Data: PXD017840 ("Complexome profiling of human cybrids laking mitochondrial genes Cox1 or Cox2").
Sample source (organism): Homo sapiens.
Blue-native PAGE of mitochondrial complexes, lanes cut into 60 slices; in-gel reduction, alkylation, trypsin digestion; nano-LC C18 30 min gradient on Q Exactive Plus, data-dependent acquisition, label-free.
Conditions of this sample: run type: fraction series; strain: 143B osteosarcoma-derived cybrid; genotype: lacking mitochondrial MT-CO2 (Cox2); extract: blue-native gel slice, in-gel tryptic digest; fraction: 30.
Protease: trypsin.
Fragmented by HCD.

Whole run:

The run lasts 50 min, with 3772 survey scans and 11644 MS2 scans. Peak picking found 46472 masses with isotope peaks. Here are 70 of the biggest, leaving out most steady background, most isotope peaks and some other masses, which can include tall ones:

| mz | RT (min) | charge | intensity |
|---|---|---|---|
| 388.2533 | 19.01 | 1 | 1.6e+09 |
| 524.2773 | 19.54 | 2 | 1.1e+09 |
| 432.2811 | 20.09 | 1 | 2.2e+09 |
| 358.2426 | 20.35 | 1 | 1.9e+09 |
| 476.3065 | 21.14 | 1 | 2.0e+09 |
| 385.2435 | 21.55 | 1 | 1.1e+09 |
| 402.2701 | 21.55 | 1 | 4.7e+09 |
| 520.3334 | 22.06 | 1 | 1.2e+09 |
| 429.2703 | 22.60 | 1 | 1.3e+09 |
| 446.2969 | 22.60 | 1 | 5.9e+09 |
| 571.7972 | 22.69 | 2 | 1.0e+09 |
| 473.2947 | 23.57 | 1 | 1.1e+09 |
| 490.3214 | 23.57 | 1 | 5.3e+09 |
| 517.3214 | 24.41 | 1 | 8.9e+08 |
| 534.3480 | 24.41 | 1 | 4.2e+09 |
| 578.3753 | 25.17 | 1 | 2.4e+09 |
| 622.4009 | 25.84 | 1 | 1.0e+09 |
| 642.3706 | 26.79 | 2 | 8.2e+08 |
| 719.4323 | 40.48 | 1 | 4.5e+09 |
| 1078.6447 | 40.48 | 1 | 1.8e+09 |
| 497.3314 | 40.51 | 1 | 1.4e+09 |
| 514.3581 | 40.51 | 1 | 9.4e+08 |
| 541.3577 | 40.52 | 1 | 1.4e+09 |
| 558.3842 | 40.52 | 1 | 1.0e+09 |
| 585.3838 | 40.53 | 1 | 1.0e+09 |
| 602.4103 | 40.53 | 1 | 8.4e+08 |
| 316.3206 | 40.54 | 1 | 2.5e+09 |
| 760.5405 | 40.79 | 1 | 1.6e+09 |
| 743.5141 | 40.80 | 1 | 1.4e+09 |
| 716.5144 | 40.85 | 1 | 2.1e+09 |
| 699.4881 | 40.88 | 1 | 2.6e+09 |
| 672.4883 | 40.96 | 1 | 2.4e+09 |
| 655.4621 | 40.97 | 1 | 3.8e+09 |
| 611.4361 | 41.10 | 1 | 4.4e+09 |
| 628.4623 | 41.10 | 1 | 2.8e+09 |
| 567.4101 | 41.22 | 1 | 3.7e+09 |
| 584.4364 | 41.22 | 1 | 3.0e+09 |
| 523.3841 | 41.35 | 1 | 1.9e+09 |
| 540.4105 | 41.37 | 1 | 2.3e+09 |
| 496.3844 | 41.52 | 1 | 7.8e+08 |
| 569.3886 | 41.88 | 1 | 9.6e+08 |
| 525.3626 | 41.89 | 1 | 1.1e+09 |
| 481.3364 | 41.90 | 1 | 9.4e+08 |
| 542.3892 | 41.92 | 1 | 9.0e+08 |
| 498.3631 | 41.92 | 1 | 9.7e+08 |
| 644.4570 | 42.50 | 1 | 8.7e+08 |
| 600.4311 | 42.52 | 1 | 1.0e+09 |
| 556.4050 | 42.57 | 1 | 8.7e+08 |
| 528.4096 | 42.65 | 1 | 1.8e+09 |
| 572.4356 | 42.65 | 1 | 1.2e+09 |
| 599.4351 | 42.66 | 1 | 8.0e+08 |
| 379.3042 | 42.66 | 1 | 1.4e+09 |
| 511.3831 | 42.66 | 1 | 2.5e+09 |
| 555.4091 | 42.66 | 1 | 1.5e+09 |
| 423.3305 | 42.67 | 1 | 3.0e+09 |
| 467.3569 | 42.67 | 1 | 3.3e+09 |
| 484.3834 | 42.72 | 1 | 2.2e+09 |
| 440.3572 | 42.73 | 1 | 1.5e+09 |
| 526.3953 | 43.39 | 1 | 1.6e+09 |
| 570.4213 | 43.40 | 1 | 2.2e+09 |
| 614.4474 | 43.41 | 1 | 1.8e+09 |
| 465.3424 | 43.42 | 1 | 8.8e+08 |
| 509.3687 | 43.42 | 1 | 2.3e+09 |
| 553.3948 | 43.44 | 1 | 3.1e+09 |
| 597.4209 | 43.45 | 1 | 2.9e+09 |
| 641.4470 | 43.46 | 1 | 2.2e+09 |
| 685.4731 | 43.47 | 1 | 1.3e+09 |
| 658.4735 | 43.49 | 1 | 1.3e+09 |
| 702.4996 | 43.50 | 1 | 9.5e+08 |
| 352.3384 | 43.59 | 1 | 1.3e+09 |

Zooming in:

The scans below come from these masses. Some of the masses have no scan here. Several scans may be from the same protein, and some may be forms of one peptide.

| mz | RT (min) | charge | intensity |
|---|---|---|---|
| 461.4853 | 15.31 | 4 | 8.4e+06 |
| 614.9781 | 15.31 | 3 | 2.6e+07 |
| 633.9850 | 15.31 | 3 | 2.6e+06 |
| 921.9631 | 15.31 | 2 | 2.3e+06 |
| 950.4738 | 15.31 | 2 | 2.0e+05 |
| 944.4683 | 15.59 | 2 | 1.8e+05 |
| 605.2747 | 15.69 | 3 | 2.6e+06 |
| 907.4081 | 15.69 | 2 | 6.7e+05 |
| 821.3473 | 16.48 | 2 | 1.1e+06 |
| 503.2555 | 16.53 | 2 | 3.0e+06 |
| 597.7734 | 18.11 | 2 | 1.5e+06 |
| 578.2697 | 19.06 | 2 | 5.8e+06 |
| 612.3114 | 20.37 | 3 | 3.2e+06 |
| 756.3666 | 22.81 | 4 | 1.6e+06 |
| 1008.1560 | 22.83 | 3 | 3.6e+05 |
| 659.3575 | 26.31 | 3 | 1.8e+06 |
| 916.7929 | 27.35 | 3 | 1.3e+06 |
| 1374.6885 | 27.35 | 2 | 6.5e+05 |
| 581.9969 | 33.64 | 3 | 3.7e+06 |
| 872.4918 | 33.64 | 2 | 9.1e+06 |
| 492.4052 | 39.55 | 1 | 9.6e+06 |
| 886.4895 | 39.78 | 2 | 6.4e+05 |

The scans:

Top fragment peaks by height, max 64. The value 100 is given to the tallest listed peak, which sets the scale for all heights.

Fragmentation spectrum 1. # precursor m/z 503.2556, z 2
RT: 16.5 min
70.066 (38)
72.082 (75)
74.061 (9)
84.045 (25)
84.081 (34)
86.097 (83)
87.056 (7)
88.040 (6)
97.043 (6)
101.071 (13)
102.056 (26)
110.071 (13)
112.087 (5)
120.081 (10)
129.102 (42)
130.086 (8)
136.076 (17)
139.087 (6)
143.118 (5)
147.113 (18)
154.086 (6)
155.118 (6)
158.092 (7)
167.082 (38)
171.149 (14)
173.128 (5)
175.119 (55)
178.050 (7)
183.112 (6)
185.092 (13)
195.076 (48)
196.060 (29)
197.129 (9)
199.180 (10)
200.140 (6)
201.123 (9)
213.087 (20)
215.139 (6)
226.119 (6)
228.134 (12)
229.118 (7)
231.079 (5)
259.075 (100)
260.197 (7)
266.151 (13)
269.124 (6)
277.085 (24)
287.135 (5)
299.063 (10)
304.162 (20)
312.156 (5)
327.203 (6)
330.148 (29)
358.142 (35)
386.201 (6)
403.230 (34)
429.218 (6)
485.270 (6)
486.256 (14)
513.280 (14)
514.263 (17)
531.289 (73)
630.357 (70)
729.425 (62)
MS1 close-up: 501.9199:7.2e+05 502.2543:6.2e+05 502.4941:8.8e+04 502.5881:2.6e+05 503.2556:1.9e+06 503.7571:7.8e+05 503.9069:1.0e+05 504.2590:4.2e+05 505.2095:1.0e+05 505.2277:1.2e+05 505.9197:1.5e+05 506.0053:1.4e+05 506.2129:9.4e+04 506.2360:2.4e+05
Best match: EM[Oxidation]VVQVER, very strong, 99%
Protein: A-kinase anchor protein 12 (AKAP12, Q02952)
Interpreted peaks: 259.08 b2-H2O+, 72.08 imm V, 531.29 y4+, 630.36 y5+, 729.43 y6+, 175.12 y1+, 358.14 b3-H2O+, 403.23 y3+, 102.06 a1+, 84.05 imm E-H2O, 277.09 b2+, 304.16 y2+, 213.09 b2-CH4SO+, 514.26 y4-NH3+, 513.28 y4-H2O+, 101.07 imm Q, 266.15 y4++, 228.13 int. VQ, 201.12 int. VE-CO, 158.09 y1-NH3+, 229.12 int. VE, 200.14 int. VQ-CO, 327.20 int. VVQ, 386.20 y3-NH3+, 287.14 y2-NH3+, 112.09 imm R-NH3, 312.16 b3-CH4SO+

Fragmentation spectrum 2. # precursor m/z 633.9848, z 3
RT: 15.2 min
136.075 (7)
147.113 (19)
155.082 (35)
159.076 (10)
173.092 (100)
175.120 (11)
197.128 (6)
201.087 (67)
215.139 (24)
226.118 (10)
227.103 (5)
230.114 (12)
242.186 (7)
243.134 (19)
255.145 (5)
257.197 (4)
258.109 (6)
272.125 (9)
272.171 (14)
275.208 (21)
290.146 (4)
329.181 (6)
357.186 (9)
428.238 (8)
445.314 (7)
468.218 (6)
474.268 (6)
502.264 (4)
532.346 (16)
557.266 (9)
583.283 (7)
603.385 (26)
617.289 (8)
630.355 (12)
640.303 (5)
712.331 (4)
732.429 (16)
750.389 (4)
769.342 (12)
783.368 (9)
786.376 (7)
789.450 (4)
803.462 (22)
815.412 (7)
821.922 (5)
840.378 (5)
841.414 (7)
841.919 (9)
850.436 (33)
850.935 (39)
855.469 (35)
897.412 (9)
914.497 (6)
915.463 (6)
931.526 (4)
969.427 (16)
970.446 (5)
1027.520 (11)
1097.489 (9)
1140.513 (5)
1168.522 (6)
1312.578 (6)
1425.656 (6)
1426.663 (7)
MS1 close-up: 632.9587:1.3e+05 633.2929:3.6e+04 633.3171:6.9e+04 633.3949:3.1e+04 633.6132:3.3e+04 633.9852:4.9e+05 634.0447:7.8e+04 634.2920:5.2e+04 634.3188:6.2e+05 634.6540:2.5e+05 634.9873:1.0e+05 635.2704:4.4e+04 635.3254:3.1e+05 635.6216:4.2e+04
Best match: AEAERPEE[Carbamidomethyl]QAEASGLKK, weak, 45%; else AEAERPE[Carbamidomethyl]EQAEASGLKK, very weak, 25%
Localization is not certain.
Protein: A-kinase anchor protein 12 (AKAP12, Q02952), if the peptide is right
Interpreted peaks under the best match: 173.09 a2+, 201.09 b2+, 850.94 y15++ iso1, 850.44 y15++, 603.39 y6+, 803.46 y8+, 275.21 y2+, 147.11 y1+, 532.35 y5+, 732.43 y7+, 969.43 b8+, 159.08 int. AS, 841.92 y15-NH3++, 783.37 b7+, 272.13 b3+, 1097.49 b9+, 357.19 int. AER, 557.27 b5+, 445.31 y4+, 242.19 int. LK, 914.50 y9-NH3+, 329.18 int. ASGL, 1168.52 b10+, 227.10 int. PE, 931.53 y9+, 750.39 y13++, 257.20 y2-H2O+

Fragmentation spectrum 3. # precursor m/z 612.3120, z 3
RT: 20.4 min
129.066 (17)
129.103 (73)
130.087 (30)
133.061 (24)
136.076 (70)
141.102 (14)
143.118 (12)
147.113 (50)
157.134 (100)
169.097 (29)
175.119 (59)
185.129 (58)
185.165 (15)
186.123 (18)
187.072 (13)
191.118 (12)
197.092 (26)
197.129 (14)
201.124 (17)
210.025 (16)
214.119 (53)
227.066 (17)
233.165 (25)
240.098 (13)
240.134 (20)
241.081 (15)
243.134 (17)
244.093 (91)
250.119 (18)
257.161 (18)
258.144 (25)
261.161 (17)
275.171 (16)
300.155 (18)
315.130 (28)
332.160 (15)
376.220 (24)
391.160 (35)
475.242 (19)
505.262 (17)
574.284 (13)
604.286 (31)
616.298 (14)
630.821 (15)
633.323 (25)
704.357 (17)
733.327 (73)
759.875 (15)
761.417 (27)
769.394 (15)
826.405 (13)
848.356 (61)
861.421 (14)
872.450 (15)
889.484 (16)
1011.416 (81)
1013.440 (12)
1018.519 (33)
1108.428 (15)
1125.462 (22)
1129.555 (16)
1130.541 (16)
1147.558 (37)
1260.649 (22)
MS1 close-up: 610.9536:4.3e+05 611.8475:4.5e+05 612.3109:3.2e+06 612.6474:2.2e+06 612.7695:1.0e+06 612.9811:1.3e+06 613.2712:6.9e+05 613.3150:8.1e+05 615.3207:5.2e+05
Best match: LADQFLEEQKQETQK, very strong, 99%
Protein: Protein GOLM2 (GOLM2, Q6P4E1)
Interpreted peaks: 157.13 a2+, 129.10 y1-H2O+, 185.13 b2+, 147.11 y1+, 1147.56 y9+, 391.16 int. DQF, 1018.52 y8+, 130.09 y1-NH3+, 315.13 int. ADQ, 761.42 y6+, 633.32 y5+, 258.14 y2-NH3+, 376.22 y3+, 1260.65 y10+, 257.16 y2-H2O+, 300.16 b3+, 704.36 y11++, 505.26 y4+, 889.48 y7+, 275.17 y2+, 1130.54 y9-NH3+, 1129.56 y9-H2O+, 759.88 y12-NH3++, 630.82 y10++, 872.45 y7-NH3+, 616.30 y5-NH3+, 861.42 y14++, 574.28 y9++
Another precursor seems to contribute: VNYDEENWR [z=2] - 175.12 y1+, 214.12 b2+, 475.24 y3+, 604.29 y4+, 733.33 y5+, 848.36 y6+, 1011.42 y7+, 1125.46 y8+

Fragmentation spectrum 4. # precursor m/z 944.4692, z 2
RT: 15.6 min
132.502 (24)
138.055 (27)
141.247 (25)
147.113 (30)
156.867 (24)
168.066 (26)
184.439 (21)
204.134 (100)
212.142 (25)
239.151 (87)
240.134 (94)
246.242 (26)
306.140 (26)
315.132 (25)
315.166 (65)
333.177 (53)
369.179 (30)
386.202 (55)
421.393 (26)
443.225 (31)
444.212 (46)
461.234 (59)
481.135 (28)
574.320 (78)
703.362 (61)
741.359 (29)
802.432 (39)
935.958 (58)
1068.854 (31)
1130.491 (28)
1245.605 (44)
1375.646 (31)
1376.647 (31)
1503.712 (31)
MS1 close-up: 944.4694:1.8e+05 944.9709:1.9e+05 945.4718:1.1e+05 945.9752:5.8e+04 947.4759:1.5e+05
Best match: QKEKEDAQEVELQEGK, very strong, 99%
Protein: A-kinase anchor protein 12 (AKAP12, Q02952)
Interpreted peaks: 204.13 y2+, 240.13 b2-NH3+, 239.15 b2-H2O+, 574.32 y5+, 315.17 y3-H2O+, 703.36 y6+, 461.23 y4+, 935.96 precursor-NH3++, 386.20 b3+, 333.18 y3+, 444.21 y4-NH3+, 1245.61 y11+, 802.43 y7+, 443.23 y4-H2O+, 147.11 y1+, 369.18 b3-NH3+, 315.13 int. DAQ

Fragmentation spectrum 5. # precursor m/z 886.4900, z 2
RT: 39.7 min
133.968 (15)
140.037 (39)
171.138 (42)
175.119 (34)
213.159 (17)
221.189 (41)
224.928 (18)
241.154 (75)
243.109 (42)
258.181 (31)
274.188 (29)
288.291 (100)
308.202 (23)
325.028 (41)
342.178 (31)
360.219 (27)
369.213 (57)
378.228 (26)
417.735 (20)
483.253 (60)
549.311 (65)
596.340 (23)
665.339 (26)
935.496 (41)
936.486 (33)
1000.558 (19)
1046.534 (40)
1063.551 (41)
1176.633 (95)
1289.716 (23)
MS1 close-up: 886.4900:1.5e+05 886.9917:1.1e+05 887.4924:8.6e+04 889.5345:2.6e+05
Best match: [Formyl]-LVQNIIQTAVDQFVR, strong, 85%
Protein: A-kinase anchor protein 12 (AKAP12, Q02952)
Interpreted peaks: 1176.63 y10+, 241.15 b2+, 549.31 y4+, 483.25 b4+, 369.21 b3+, 243.11 int. QN, 935.50 y8+, 1063.55 y9+, 1046.53 y9-NH3+, 175.12 y1+, 342.18 int. VQN, 274.19 y2+, 596.34 b5+, 1289.72 y11+, 213.16 a2+

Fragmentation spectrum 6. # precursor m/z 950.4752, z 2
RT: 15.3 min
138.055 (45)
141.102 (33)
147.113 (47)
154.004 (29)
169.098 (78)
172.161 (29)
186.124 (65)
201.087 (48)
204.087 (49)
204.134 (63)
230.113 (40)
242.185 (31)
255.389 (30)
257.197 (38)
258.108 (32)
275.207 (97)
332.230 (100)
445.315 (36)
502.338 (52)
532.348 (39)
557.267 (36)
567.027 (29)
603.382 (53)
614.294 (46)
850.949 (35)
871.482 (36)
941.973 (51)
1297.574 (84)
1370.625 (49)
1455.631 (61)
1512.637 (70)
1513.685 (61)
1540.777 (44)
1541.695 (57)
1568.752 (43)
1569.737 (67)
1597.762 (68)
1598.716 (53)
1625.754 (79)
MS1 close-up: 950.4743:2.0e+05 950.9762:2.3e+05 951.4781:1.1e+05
Best match: [Carbamidomethyl]-AEAERPEEQAEASGLKK, weak, 50%; else AEAERPEE[Carbamidomethyl]QAEASGLKK, very weak, 5%; else AEAERPE[Carbamidomethyl]EQAEASGLKK, very weak, 5%; else AEAERPEEQAE[Carbamidomethyl]ASGLKK, very weak, 5%
Localization is not certain.
Protein: A-kinase anchor protein 12 (AKAP12, Q02952), if the peptide is right
Interpreted peaks under the best match: 275.21 y2+, 1297.57 b11+, 1625.75 b15+, 1512.64 b14+, 1455.63 b13+, 603.38 y6+, 941.97 precursor-NH3++, 147.11 y1+, 614.29 b5+, 230.11 a2+, 532.35 y5+, 257.20 y2-H2O+, 445.32 y4+, 258.11 b2+

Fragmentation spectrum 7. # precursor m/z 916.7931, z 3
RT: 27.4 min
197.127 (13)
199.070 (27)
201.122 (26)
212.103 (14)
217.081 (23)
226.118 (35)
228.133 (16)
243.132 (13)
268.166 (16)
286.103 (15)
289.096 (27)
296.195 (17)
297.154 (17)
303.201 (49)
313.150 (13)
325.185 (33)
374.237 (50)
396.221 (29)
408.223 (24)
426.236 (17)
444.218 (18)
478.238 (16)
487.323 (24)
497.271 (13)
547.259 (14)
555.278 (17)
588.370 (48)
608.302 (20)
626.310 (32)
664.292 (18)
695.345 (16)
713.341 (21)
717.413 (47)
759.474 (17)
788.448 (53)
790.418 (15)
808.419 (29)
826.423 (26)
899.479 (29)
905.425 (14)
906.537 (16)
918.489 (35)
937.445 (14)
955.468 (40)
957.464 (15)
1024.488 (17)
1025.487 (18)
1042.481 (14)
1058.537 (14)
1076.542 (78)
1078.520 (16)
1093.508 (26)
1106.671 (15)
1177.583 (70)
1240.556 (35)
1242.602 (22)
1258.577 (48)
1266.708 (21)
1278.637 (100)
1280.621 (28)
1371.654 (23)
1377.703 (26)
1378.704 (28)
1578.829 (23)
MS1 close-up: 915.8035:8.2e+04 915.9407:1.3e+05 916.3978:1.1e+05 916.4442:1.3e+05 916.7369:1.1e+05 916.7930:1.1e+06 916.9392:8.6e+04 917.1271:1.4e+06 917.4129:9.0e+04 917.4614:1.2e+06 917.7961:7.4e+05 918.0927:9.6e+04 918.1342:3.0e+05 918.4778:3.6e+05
Best match: APQVTESIESSELVTTC[Carbamidomethyl]QAETLAGVK, very strong, 98%
Protein: A-kinase anchor protein 12 (AKAP12, Q02952)
Interpreted peaks: 1278.64 y12+, 1076.54 y10+, 1177.58 y11+, 788.45 y8+, 374.24 y4+, 303.20 y3+, 1258.58 b12+, 588.37 y6+, 717.41 y7+, 955.47 b9+, 1240.56 b12-H2O+, 226.12 int. PQ, 325.19 int. PQV, 626.31 b6+, 396.22 b4+, 899.48 y9-NH3+, 808.42 b8-H2O+, 1378.70 y13+ iso1, 199.07 int. ES-H2O, 289.10 int. C[Carbamidomethyl]Q, 1377.70 y13+, 201.12 int. VT, 826.42 b8+, 487.32 y5+, 217.08 int. ES, 1371.65 b13+, 713.34 b7+, 608.30 b6-H2O+, 1025.49 b10-NH3+, 426.24 int. PQVT, 1024.49 b10-H2O+, 555.28 int. PQVTE, 297.15 b3+, 695.35 b7-H2O+, 228.13 int. QV, 937.45 b9-H2O+, 1058.54 y10-H2O+, 243.13 int. IE, 497.27 b5+

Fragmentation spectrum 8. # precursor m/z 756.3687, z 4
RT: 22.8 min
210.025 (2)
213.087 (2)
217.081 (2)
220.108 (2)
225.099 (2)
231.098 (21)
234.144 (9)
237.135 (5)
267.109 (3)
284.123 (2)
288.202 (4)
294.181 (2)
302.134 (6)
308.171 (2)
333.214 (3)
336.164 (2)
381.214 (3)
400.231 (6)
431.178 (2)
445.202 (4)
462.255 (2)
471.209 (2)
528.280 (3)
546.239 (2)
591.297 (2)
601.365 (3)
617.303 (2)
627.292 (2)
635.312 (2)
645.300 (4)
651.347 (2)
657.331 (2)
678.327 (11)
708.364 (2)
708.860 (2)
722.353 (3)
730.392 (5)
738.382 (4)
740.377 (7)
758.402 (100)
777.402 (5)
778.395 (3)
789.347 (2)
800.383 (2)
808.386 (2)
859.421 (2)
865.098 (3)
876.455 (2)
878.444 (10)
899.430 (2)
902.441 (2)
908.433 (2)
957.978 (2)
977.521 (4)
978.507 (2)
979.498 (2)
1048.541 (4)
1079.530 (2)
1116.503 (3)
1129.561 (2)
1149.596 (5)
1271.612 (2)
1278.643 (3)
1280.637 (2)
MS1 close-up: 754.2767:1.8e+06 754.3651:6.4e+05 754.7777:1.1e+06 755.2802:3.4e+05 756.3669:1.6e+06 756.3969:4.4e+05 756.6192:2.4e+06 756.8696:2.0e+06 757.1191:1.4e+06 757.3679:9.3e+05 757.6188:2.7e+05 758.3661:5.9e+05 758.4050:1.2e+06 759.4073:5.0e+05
Best match: TEAEPTHVNEEKLEHETAVTVSEEVSK, very strong, 99%
Protein: A-kinase anchor protein 12 (AKAP12, Q02952)
Interpreted peaks: 231.10 b2+, 678.33 y6+, 878.44 y8+, 234.14 y2+, 302.13 b3+, 1149.60 y11+, 777.40 y7+, 977.52 y9+, 1048.54 y10+, 333.21 y3+, 1278.64 y12+, 284.12 b3-H2O+, 213.09 b2-H2O+, 462.26 y4+, 591.30 y5+, 546.24 b10-NH3++, 336.16 int. PTH, 1079.53 y19++, 431.18 b4+, 708.86 y13++ iso1, 957.98 y17++, 708.36 y13++

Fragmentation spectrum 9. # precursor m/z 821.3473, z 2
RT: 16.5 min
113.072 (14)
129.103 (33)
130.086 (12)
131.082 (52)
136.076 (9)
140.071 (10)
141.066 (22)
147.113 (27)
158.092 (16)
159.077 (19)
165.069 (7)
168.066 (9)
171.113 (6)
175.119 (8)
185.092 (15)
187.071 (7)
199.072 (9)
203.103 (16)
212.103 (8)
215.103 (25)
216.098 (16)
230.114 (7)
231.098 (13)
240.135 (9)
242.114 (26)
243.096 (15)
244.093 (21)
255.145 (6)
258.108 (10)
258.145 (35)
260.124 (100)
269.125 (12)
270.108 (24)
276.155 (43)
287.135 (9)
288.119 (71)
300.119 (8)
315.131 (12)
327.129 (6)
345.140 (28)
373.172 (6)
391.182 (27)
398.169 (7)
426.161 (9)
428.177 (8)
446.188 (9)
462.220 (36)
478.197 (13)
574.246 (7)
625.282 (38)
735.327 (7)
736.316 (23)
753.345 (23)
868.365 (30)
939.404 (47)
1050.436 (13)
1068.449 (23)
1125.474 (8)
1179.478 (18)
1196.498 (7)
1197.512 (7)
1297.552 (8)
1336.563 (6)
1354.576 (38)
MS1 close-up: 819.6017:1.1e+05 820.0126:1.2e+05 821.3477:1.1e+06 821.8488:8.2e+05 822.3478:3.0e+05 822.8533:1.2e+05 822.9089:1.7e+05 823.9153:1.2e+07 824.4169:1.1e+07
Best match: [Carbamidomethyl]-TEGTQEADQYADEK, moderate, 70%; else TE[Carbamidomethyl]GTQEADQYADEK, very weak, 5%
Localization is not certain.
Protein: A-kinase anchor protein 12 (AKAP12, Q02952), if the peptide is right
Interpreted peaks under the best match: 260.12 a2+, 288.12 b2+, 131.08 a1+, 939.40 y8+, 276.16 y2+, 625.28 y5+, 1354.58 y12+, 462.22 y4+, 258.15 y2-H2O+, 129.10 y1-H2O+, 868.37 y7+, 345.14 b3+, 147.11 y1+, 391.18 y3+, 270.11 b2-H2O+, 1068.45 y9+, 736.32 y6-NH3+, 753.35 y6+, 244.09 int. DQ, 159.08 b1+, 1179.48 y10-NH3+, 216.10 int. DQ-CO, 478.20 int. ADQY, 1050.44 y9-H2O+, 315.13 int. ADQ, 269.13 int. GTQ-H2O, 130.09 y1-NH3+, 258.11 int. QE, 287.14 int. GTQ, 446.19 b4+, 136.08 imm Y, 428.18 b4-H2O+, 1297.55 y11+, 212.10 int. TQ-H2O, 230.11 int. TQ, 735.33 y6-H2O+, 187.07 int. EG, 1196.50 y10+, 574.25 b5+, 1336.56 y12-H2O+, 373.17 y3-H2O+, 327.13 b3-H2O+

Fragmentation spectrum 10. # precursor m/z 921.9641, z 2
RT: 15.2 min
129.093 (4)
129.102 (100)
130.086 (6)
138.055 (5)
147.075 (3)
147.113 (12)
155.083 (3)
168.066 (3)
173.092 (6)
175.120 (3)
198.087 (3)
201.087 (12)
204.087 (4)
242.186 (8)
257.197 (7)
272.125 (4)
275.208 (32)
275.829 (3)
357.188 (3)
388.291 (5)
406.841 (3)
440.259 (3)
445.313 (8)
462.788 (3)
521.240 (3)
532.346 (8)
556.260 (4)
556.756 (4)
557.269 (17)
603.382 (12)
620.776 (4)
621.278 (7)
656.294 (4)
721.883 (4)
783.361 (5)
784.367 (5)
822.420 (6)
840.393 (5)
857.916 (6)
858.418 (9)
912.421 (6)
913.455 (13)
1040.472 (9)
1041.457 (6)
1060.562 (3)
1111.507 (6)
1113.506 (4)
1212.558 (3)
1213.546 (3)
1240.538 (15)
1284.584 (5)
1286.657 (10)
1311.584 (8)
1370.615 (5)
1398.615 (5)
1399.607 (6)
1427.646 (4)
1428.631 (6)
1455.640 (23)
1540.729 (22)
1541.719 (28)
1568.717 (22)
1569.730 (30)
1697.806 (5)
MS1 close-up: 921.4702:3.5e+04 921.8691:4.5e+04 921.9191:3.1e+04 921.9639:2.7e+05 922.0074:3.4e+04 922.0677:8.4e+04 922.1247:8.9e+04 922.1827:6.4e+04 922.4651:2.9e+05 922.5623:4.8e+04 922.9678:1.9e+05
Best match: AEAERPEEQAEASGLKK, very strong, 99%
Protein: A-kinase anchor protein 12 (AKAP12, Q02952)
Interpreted peaks: 129.10 y1-H2O+, 275.21 y2+, 1569.73 b15+ iso1, 1541.72 a15+ iso1, 1455.64 b14+, 1540.73 a15+, 1568.72 b15+, 557.27 b5+, 1240.54 b11+, 913.46 precursor-NH3++, 603.38 y6+, 147.11 y1+, 201.09 b2+, 1286.66 y12+, 1040.47 b9+, 532.35 y5+, 445.31 y4+, 1311.58 b12+, 242.19 int. LK, 257.20 y2-H2O+, 1399.61 b13+ iso1, 1111.51 b10+, 130.09 y1-NH3+, 173.09 a2+, 1370.62 a13+, 388.29 y3+, 1398.62 b13+, 840.39 b16-NH3++, 783.36 b7+, 556.76 b10++ iso1, 556.26 b10++, 272.13 b3+, 620.78 b11++, 721.88 y13++, 656.29 b12++, 1427.65 a14+, 1212.56 a11+, 1060.56 y10+, 357.19 int. AER

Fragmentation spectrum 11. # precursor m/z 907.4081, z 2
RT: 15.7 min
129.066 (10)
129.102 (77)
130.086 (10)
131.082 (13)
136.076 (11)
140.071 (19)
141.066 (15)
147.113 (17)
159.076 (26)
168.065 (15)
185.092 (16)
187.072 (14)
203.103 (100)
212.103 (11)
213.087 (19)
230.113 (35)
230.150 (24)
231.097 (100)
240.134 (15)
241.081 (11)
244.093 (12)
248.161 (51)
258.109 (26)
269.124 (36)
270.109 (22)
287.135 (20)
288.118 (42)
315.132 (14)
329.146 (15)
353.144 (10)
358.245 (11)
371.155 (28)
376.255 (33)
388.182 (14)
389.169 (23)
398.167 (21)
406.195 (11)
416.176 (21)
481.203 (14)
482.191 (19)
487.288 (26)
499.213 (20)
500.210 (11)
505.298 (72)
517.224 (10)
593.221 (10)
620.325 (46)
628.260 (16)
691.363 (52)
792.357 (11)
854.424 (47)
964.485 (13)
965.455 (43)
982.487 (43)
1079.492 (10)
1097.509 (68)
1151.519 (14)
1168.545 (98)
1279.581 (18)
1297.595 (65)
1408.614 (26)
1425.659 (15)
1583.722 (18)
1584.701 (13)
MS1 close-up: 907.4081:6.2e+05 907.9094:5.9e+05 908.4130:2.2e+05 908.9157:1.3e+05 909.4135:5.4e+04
Best match: TEGTQEADQYADEKTK, very strong, 99%
Protein: A-kinase anchor protein 12 (AKAP12, Q02952)
Interpreted peaks: 203.10 a2+, 231.10 b2+, 1168.55 y10+, 129.10 y1-H2O+, 505.30 y4+, 1097.51 y9+, 1297.60 y11+, 691.36 y6+, 248.16 y2+, 854.42 y7+, 620.33 y5+, 965.46 y8-NH3+, 982.49 y8+, 288.12 b3+, 269.12 int. GTQ-H2O, 230.11 int. TQ, 376.26 y3+, 371.16 b4-H2O+, 487.29 y4-H2O+, 159.08 int. GT, 258.11 int. QE, 1408.61 y12-NH3+, 230.15 y2-H2O+, 389.17 b4+, 270.11 b3-H2O+, 416.18 int. EGTQ, 499.21 b5-H2O+, 287.14 int. GTQ, 213.09 b2-H2O+, 1279.58 y11-H2O+, 1583.72 y14+, 147.11 y1+, 628.26 b6-H2O+, 1425.66 y12+, 141.07 int. GT-H2O, 329.15 int. QEA, 187.07 int. EG, 1151.52 y10-NH3+, 315.13 int. ADQ, 131.08 int. GT-CO, 964.49 y8-H2O+, 244.09 int. DQ, 358.25 y3-H2O+, 792.36 y14++, 212.10 int. TQ-H2O, 136.08 imm Y, 1079.49 y9-H2O+, 130.09 y1-NH3+, 517.22 b5+

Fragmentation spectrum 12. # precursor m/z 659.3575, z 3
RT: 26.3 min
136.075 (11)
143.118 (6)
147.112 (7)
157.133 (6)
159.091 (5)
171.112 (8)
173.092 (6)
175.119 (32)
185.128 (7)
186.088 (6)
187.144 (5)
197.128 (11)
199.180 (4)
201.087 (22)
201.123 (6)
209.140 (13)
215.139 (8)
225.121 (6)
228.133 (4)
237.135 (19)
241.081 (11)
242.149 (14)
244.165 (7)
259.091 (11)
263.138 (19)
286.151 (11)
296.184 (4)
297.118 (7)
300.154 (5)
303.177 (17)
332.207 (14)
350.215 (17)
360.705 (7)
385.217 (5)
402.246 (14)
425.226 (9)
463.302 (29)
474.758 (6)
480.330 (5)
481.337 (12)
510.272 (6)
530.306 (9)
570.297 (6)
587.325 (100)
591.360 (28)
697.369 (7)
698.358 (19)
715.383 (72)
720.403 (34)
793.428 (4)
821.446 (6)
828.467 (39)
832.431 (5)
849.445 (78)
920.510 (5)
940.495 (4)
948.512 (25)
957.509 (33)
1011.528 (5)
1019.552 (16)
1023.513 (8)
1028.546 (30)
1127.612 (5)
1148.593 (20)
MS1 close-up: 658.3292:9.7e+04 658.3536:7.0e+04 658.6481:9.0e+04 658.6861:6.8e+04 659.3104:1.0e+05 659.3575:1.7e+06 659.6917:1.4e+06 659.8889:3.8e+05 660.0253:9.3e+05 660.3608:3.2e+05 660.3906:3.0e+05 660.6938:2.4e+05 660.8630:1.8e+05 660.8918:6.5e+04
Best match: HVLLQEEVAELQGQVQR, very strong, 99%
Protein: Protein GOLM2 (GOLM2, Q6P4E1)
Interpreted peaks: 587.33 y5+, 849.45 b7+, 715.38 y6+, 828.47 y7+, 720.40 b6+, 957.51 y8+, 175.12 y1+, 1028.55 y9+, 463.30 b4+, 591.36 b5+, 948.51 b8+, 201.09 int. AE, 1148.59 b10+, 698.36 y6-NH3+, 237.14 b2+, 350.22 b3+, 303.18 y2+, 1019.55 b9+, 332.21 b3-H2O+, 242.15 int. LQ, 402.25 y3+, 209.14 a2+, 241.08 int. EE-H2O, 286.15 y2-NH3+, 259.09 int. EE, 530.31 y4+, 425.23 b7++, 171.11 int. VA, 360.71 b6++, 570.30 y5-NH3+, 143.12 int. VA-CO, 186.09 int. QG, 821.45 a7+, 173.09 int. AE-CO, 474.76 b8++, 300.15 int. EVA, 385.22 y3-NH3+, 1127.61 y10+, 1011.53 y9-NH3+, 296.18 b5++, 228.13 int. QV

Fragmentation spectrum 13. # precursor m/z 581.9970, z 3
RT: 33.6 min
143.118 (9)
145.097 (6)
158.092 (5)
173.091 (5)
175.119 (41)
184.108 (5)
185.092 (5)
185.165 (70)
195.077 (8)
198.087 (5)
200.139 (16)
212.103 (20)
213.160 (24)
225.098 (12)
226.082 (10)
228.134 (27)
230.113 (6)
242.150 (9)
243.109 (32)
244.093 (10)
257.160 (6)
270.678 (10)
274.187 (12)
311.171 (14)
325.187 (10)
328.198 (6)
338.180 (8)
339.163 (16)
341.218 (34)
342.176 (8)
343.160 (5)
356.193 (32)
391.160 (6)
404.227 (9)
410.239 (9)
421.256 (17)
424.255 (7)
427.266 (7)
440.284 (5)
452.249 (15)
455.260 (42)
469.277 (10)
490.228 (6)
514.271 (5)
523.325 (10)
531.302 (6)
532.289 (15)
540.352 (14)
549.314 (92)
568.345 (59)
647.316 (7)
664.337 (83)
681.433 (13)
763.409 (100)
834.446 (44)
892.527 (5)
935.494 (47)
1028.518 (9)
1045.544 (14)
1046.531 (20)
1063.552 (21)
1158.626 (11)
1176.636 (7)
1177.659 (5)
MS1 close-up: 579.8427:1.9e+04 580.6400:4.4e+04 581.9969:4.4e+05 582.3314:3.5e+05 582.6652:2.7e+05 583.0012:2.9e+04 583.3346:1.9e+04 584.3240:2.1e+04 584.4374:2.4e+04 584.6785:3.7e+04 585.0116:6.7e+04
Compared with scan 5, the neutral mass is about 28.00 Da lighter. Recurring here: that scan's y1+, y2+, y4+, y8+, y9+ and y10+. Moved by the same mass: that scan's b2+ to 213.16, b3+ to 341.22, b4+ to 455.26, b5+ to 568.35.
Best match: LVQNIIQTAVDQFVR, very strong, 99%
Protein: A-kinase anchor protein 12 (AKAP12, Q02952)
Interpreted peaks: 763.41 y6+, 549.31 y4+, 664.34 y5+, 185.17 a2+, 568.35 b5+, 935.49 y8+, 834.45 y7+, 455.26 b4+, 175.12 y1+, 341.22 b3+, 356.19 int. QNI, 243.11 int. QN, 228.13 int. VQ, 213.16 b2+, 1063.55 y9+, 1046.53 y9-NH3+, 212.10 int. QT-H2O, 421.26 y3+, 200.14 int. VQ-CO, 540.35 a5+, 1045.54 y9-H2O+, 681.43 b6+, 274.19 y2+, 1158.63 y10-H2O+, 469.28 int. QNII, 244.09 int. DQ, 242.15 int. IQ, 404.23 y3-NH3+, 342.18 int. VQN, 1176.64 y10+, 427.27 a4+, 647.32 y5-NH3+, 145.10 int. TA-CO, 257.16 y2-NH3+, 531.30 y4-H2O+, 490.23 int. VDQF, 230.11 int. QT, 391.16 int. DQF, 1177.66 b11-H2O+, 892.53 b8-H2O+, 173.09 int. TA, 158.09 y1-NH3+, 343.16 int. VDQ

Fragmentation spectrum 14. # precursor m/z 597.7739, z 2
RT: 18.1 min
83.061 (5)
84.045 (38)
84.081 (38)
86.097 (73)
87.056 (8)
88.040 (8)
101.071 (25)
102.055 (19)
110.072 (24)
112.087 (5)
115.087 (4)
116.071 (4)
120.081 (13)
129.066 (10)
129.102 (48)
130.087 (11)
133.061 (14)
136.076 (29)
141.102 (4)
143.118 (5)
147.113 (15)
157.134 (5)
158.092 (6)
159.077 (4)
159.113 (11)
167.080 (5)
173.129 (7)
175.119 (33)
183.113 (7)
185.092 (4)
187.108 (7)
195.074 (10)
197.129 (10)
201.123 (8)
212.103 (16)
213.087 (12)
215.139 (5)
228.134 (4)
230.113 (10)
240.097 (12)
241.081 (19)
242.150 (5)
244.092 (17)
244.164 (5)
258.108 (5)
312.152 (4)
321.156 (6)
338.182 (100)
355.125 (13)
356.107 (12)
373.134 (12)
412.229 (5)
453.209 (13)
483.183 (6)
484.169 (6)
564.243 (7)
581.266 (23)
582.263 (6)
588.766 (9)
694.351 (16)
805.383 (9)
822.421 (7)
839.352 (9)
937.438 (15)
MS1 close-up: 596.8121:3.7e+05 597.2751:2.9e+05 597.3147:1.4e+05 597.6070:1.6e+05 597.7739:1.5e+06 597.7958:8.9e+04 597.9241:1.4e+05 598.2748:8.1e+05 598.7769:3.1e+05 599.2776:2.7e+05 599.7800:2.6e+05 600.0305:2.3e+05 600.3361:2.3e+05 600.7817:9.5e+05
Best match: QEDQLQDYR, very strong, 99%
Protein: Protein GOLM2 (GOLM2, Q6P4E1)
Interpreted peaks: 338.18 y2+, 86.10 imm L/I, 84.05 imm E-H2O, 175.12 y1+, 136.08 imm Y, 101.07 a1+, 581.27 y4+, 241.08 b2-NH3+, 102.06 imm E, 244.09 int. DQ, 694.35 y5+, 937.44 y7+, 355.13 b3-H2O+, 453.21 y3+, 356.11 b3-NH3+, 240.10 b2-H2O+, 373.13 b3+, 230.11 a2+, 839.35 b7-H2O+, 805.38 y6-NH3+, 588.77 precursor-H2O++, 88.04 imm D, 564.24 y4-NH3+, 158.09 y1-NH3+, 484.17 b4-NH3+, 483.18 b4-H2O+, 321.16 y2-NH3+, 242.15 int. QL, 112.09 imm R-NH3, 258.11 b2+

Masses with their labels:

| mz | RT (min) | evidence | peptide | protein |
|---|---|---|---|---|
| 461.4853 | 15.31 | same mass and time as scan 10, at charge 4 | AEAERPEEQAEASGLKK | AKAP12 |
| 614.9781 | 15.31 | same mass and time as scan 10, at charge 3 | AEAERPEEQAEASGLKK | AKAP12 |
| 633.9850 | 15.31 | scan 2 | AEAERPEE[Carbamidomethyl]QAEASGLKK (only a guess) | AKAP12, if the peptide is right |
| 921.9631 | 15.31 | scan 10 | AEAERPEEQAEASGLKK | AKAP12 |
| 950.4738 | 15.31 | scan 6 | [Carbamidomethyl]-AEAERPEEQAEASGLKK (only a guess) | AKAP12, if the peptide is right |
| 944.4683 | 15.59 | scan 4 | QKEKEDAQEVELQEGK | AKAP12 |
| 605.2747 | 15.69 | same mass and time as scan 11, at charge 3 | TEGTQEADQYADEKTK | AKAP12 |
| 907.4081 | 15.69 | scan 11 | TEGTQEADQYADEKTK | AKAP12 |
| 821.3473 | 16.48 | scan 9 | [Carbamidomethyl]-TEGTQEADQYADEK (uncertain) | AKAP12, if the peptide is right |
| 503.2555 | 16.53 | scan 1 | EM[Oxidation]VVQVER | AKAP12 |
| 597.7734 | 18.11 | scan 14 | QEDQLQDYR | GOLM2 |
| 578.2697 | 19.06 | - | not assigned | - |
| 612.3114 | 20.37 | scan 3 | LADQFLEEQKQETQK | GOLM2 |
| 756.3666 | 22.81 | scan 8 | TEAEPTHVNEEKLEHETAVTVSEEVSK | AKAP12 |
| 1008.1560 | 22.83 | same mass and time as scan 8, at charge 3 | TEAEPTHVNEEKLEHETAVTVSEEVSK | AKAP12 |
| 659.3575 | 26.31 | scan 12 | HVLLQEEVAELQGQVQR | GOLM2 |
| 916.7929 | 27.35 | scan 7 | APQVTESIESSELVTTC[Carbamidomethyl]QAETLAGVK | AKAP12 |
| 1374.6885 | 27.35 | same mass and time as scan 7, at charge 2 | APQVTESIESSELVTTC[Carbamidomethyl]QAETLAGVK | AKAP12 |
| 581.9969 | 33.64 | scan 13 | LVQNIIQTAVDQFVR | AKAP12 |
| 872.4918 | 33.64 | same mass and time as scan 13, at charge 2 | LVQNIIQTAVDQFVR | AKAP12 |
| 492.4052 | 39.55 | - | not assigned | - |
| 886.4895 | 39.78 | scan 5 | [Formyl]-LVQNIIQTAVDQFVR | AKAP12 |

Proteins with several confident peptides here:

- Scans 1, 4, 5, 7, 8, 10, 11 and 13: 7 peptides of A-kinase anchor protein 12 (AKAP12, Q02952). These scans cover residues 1072-1088, 1123-1148, 1261-1276, 1336-1343, 1346-1372, 1549-1563 and 1735-1750 of its 1782 residues. Scans 2, 6 and 9 may belong here too.
- Scans 3, 12 and 14: 3 peptides of Protein GOLM2 (GOLM2, Q6P4E1). These scans cover residues 39-55, 140-148 and 183-197 of its 436 residues.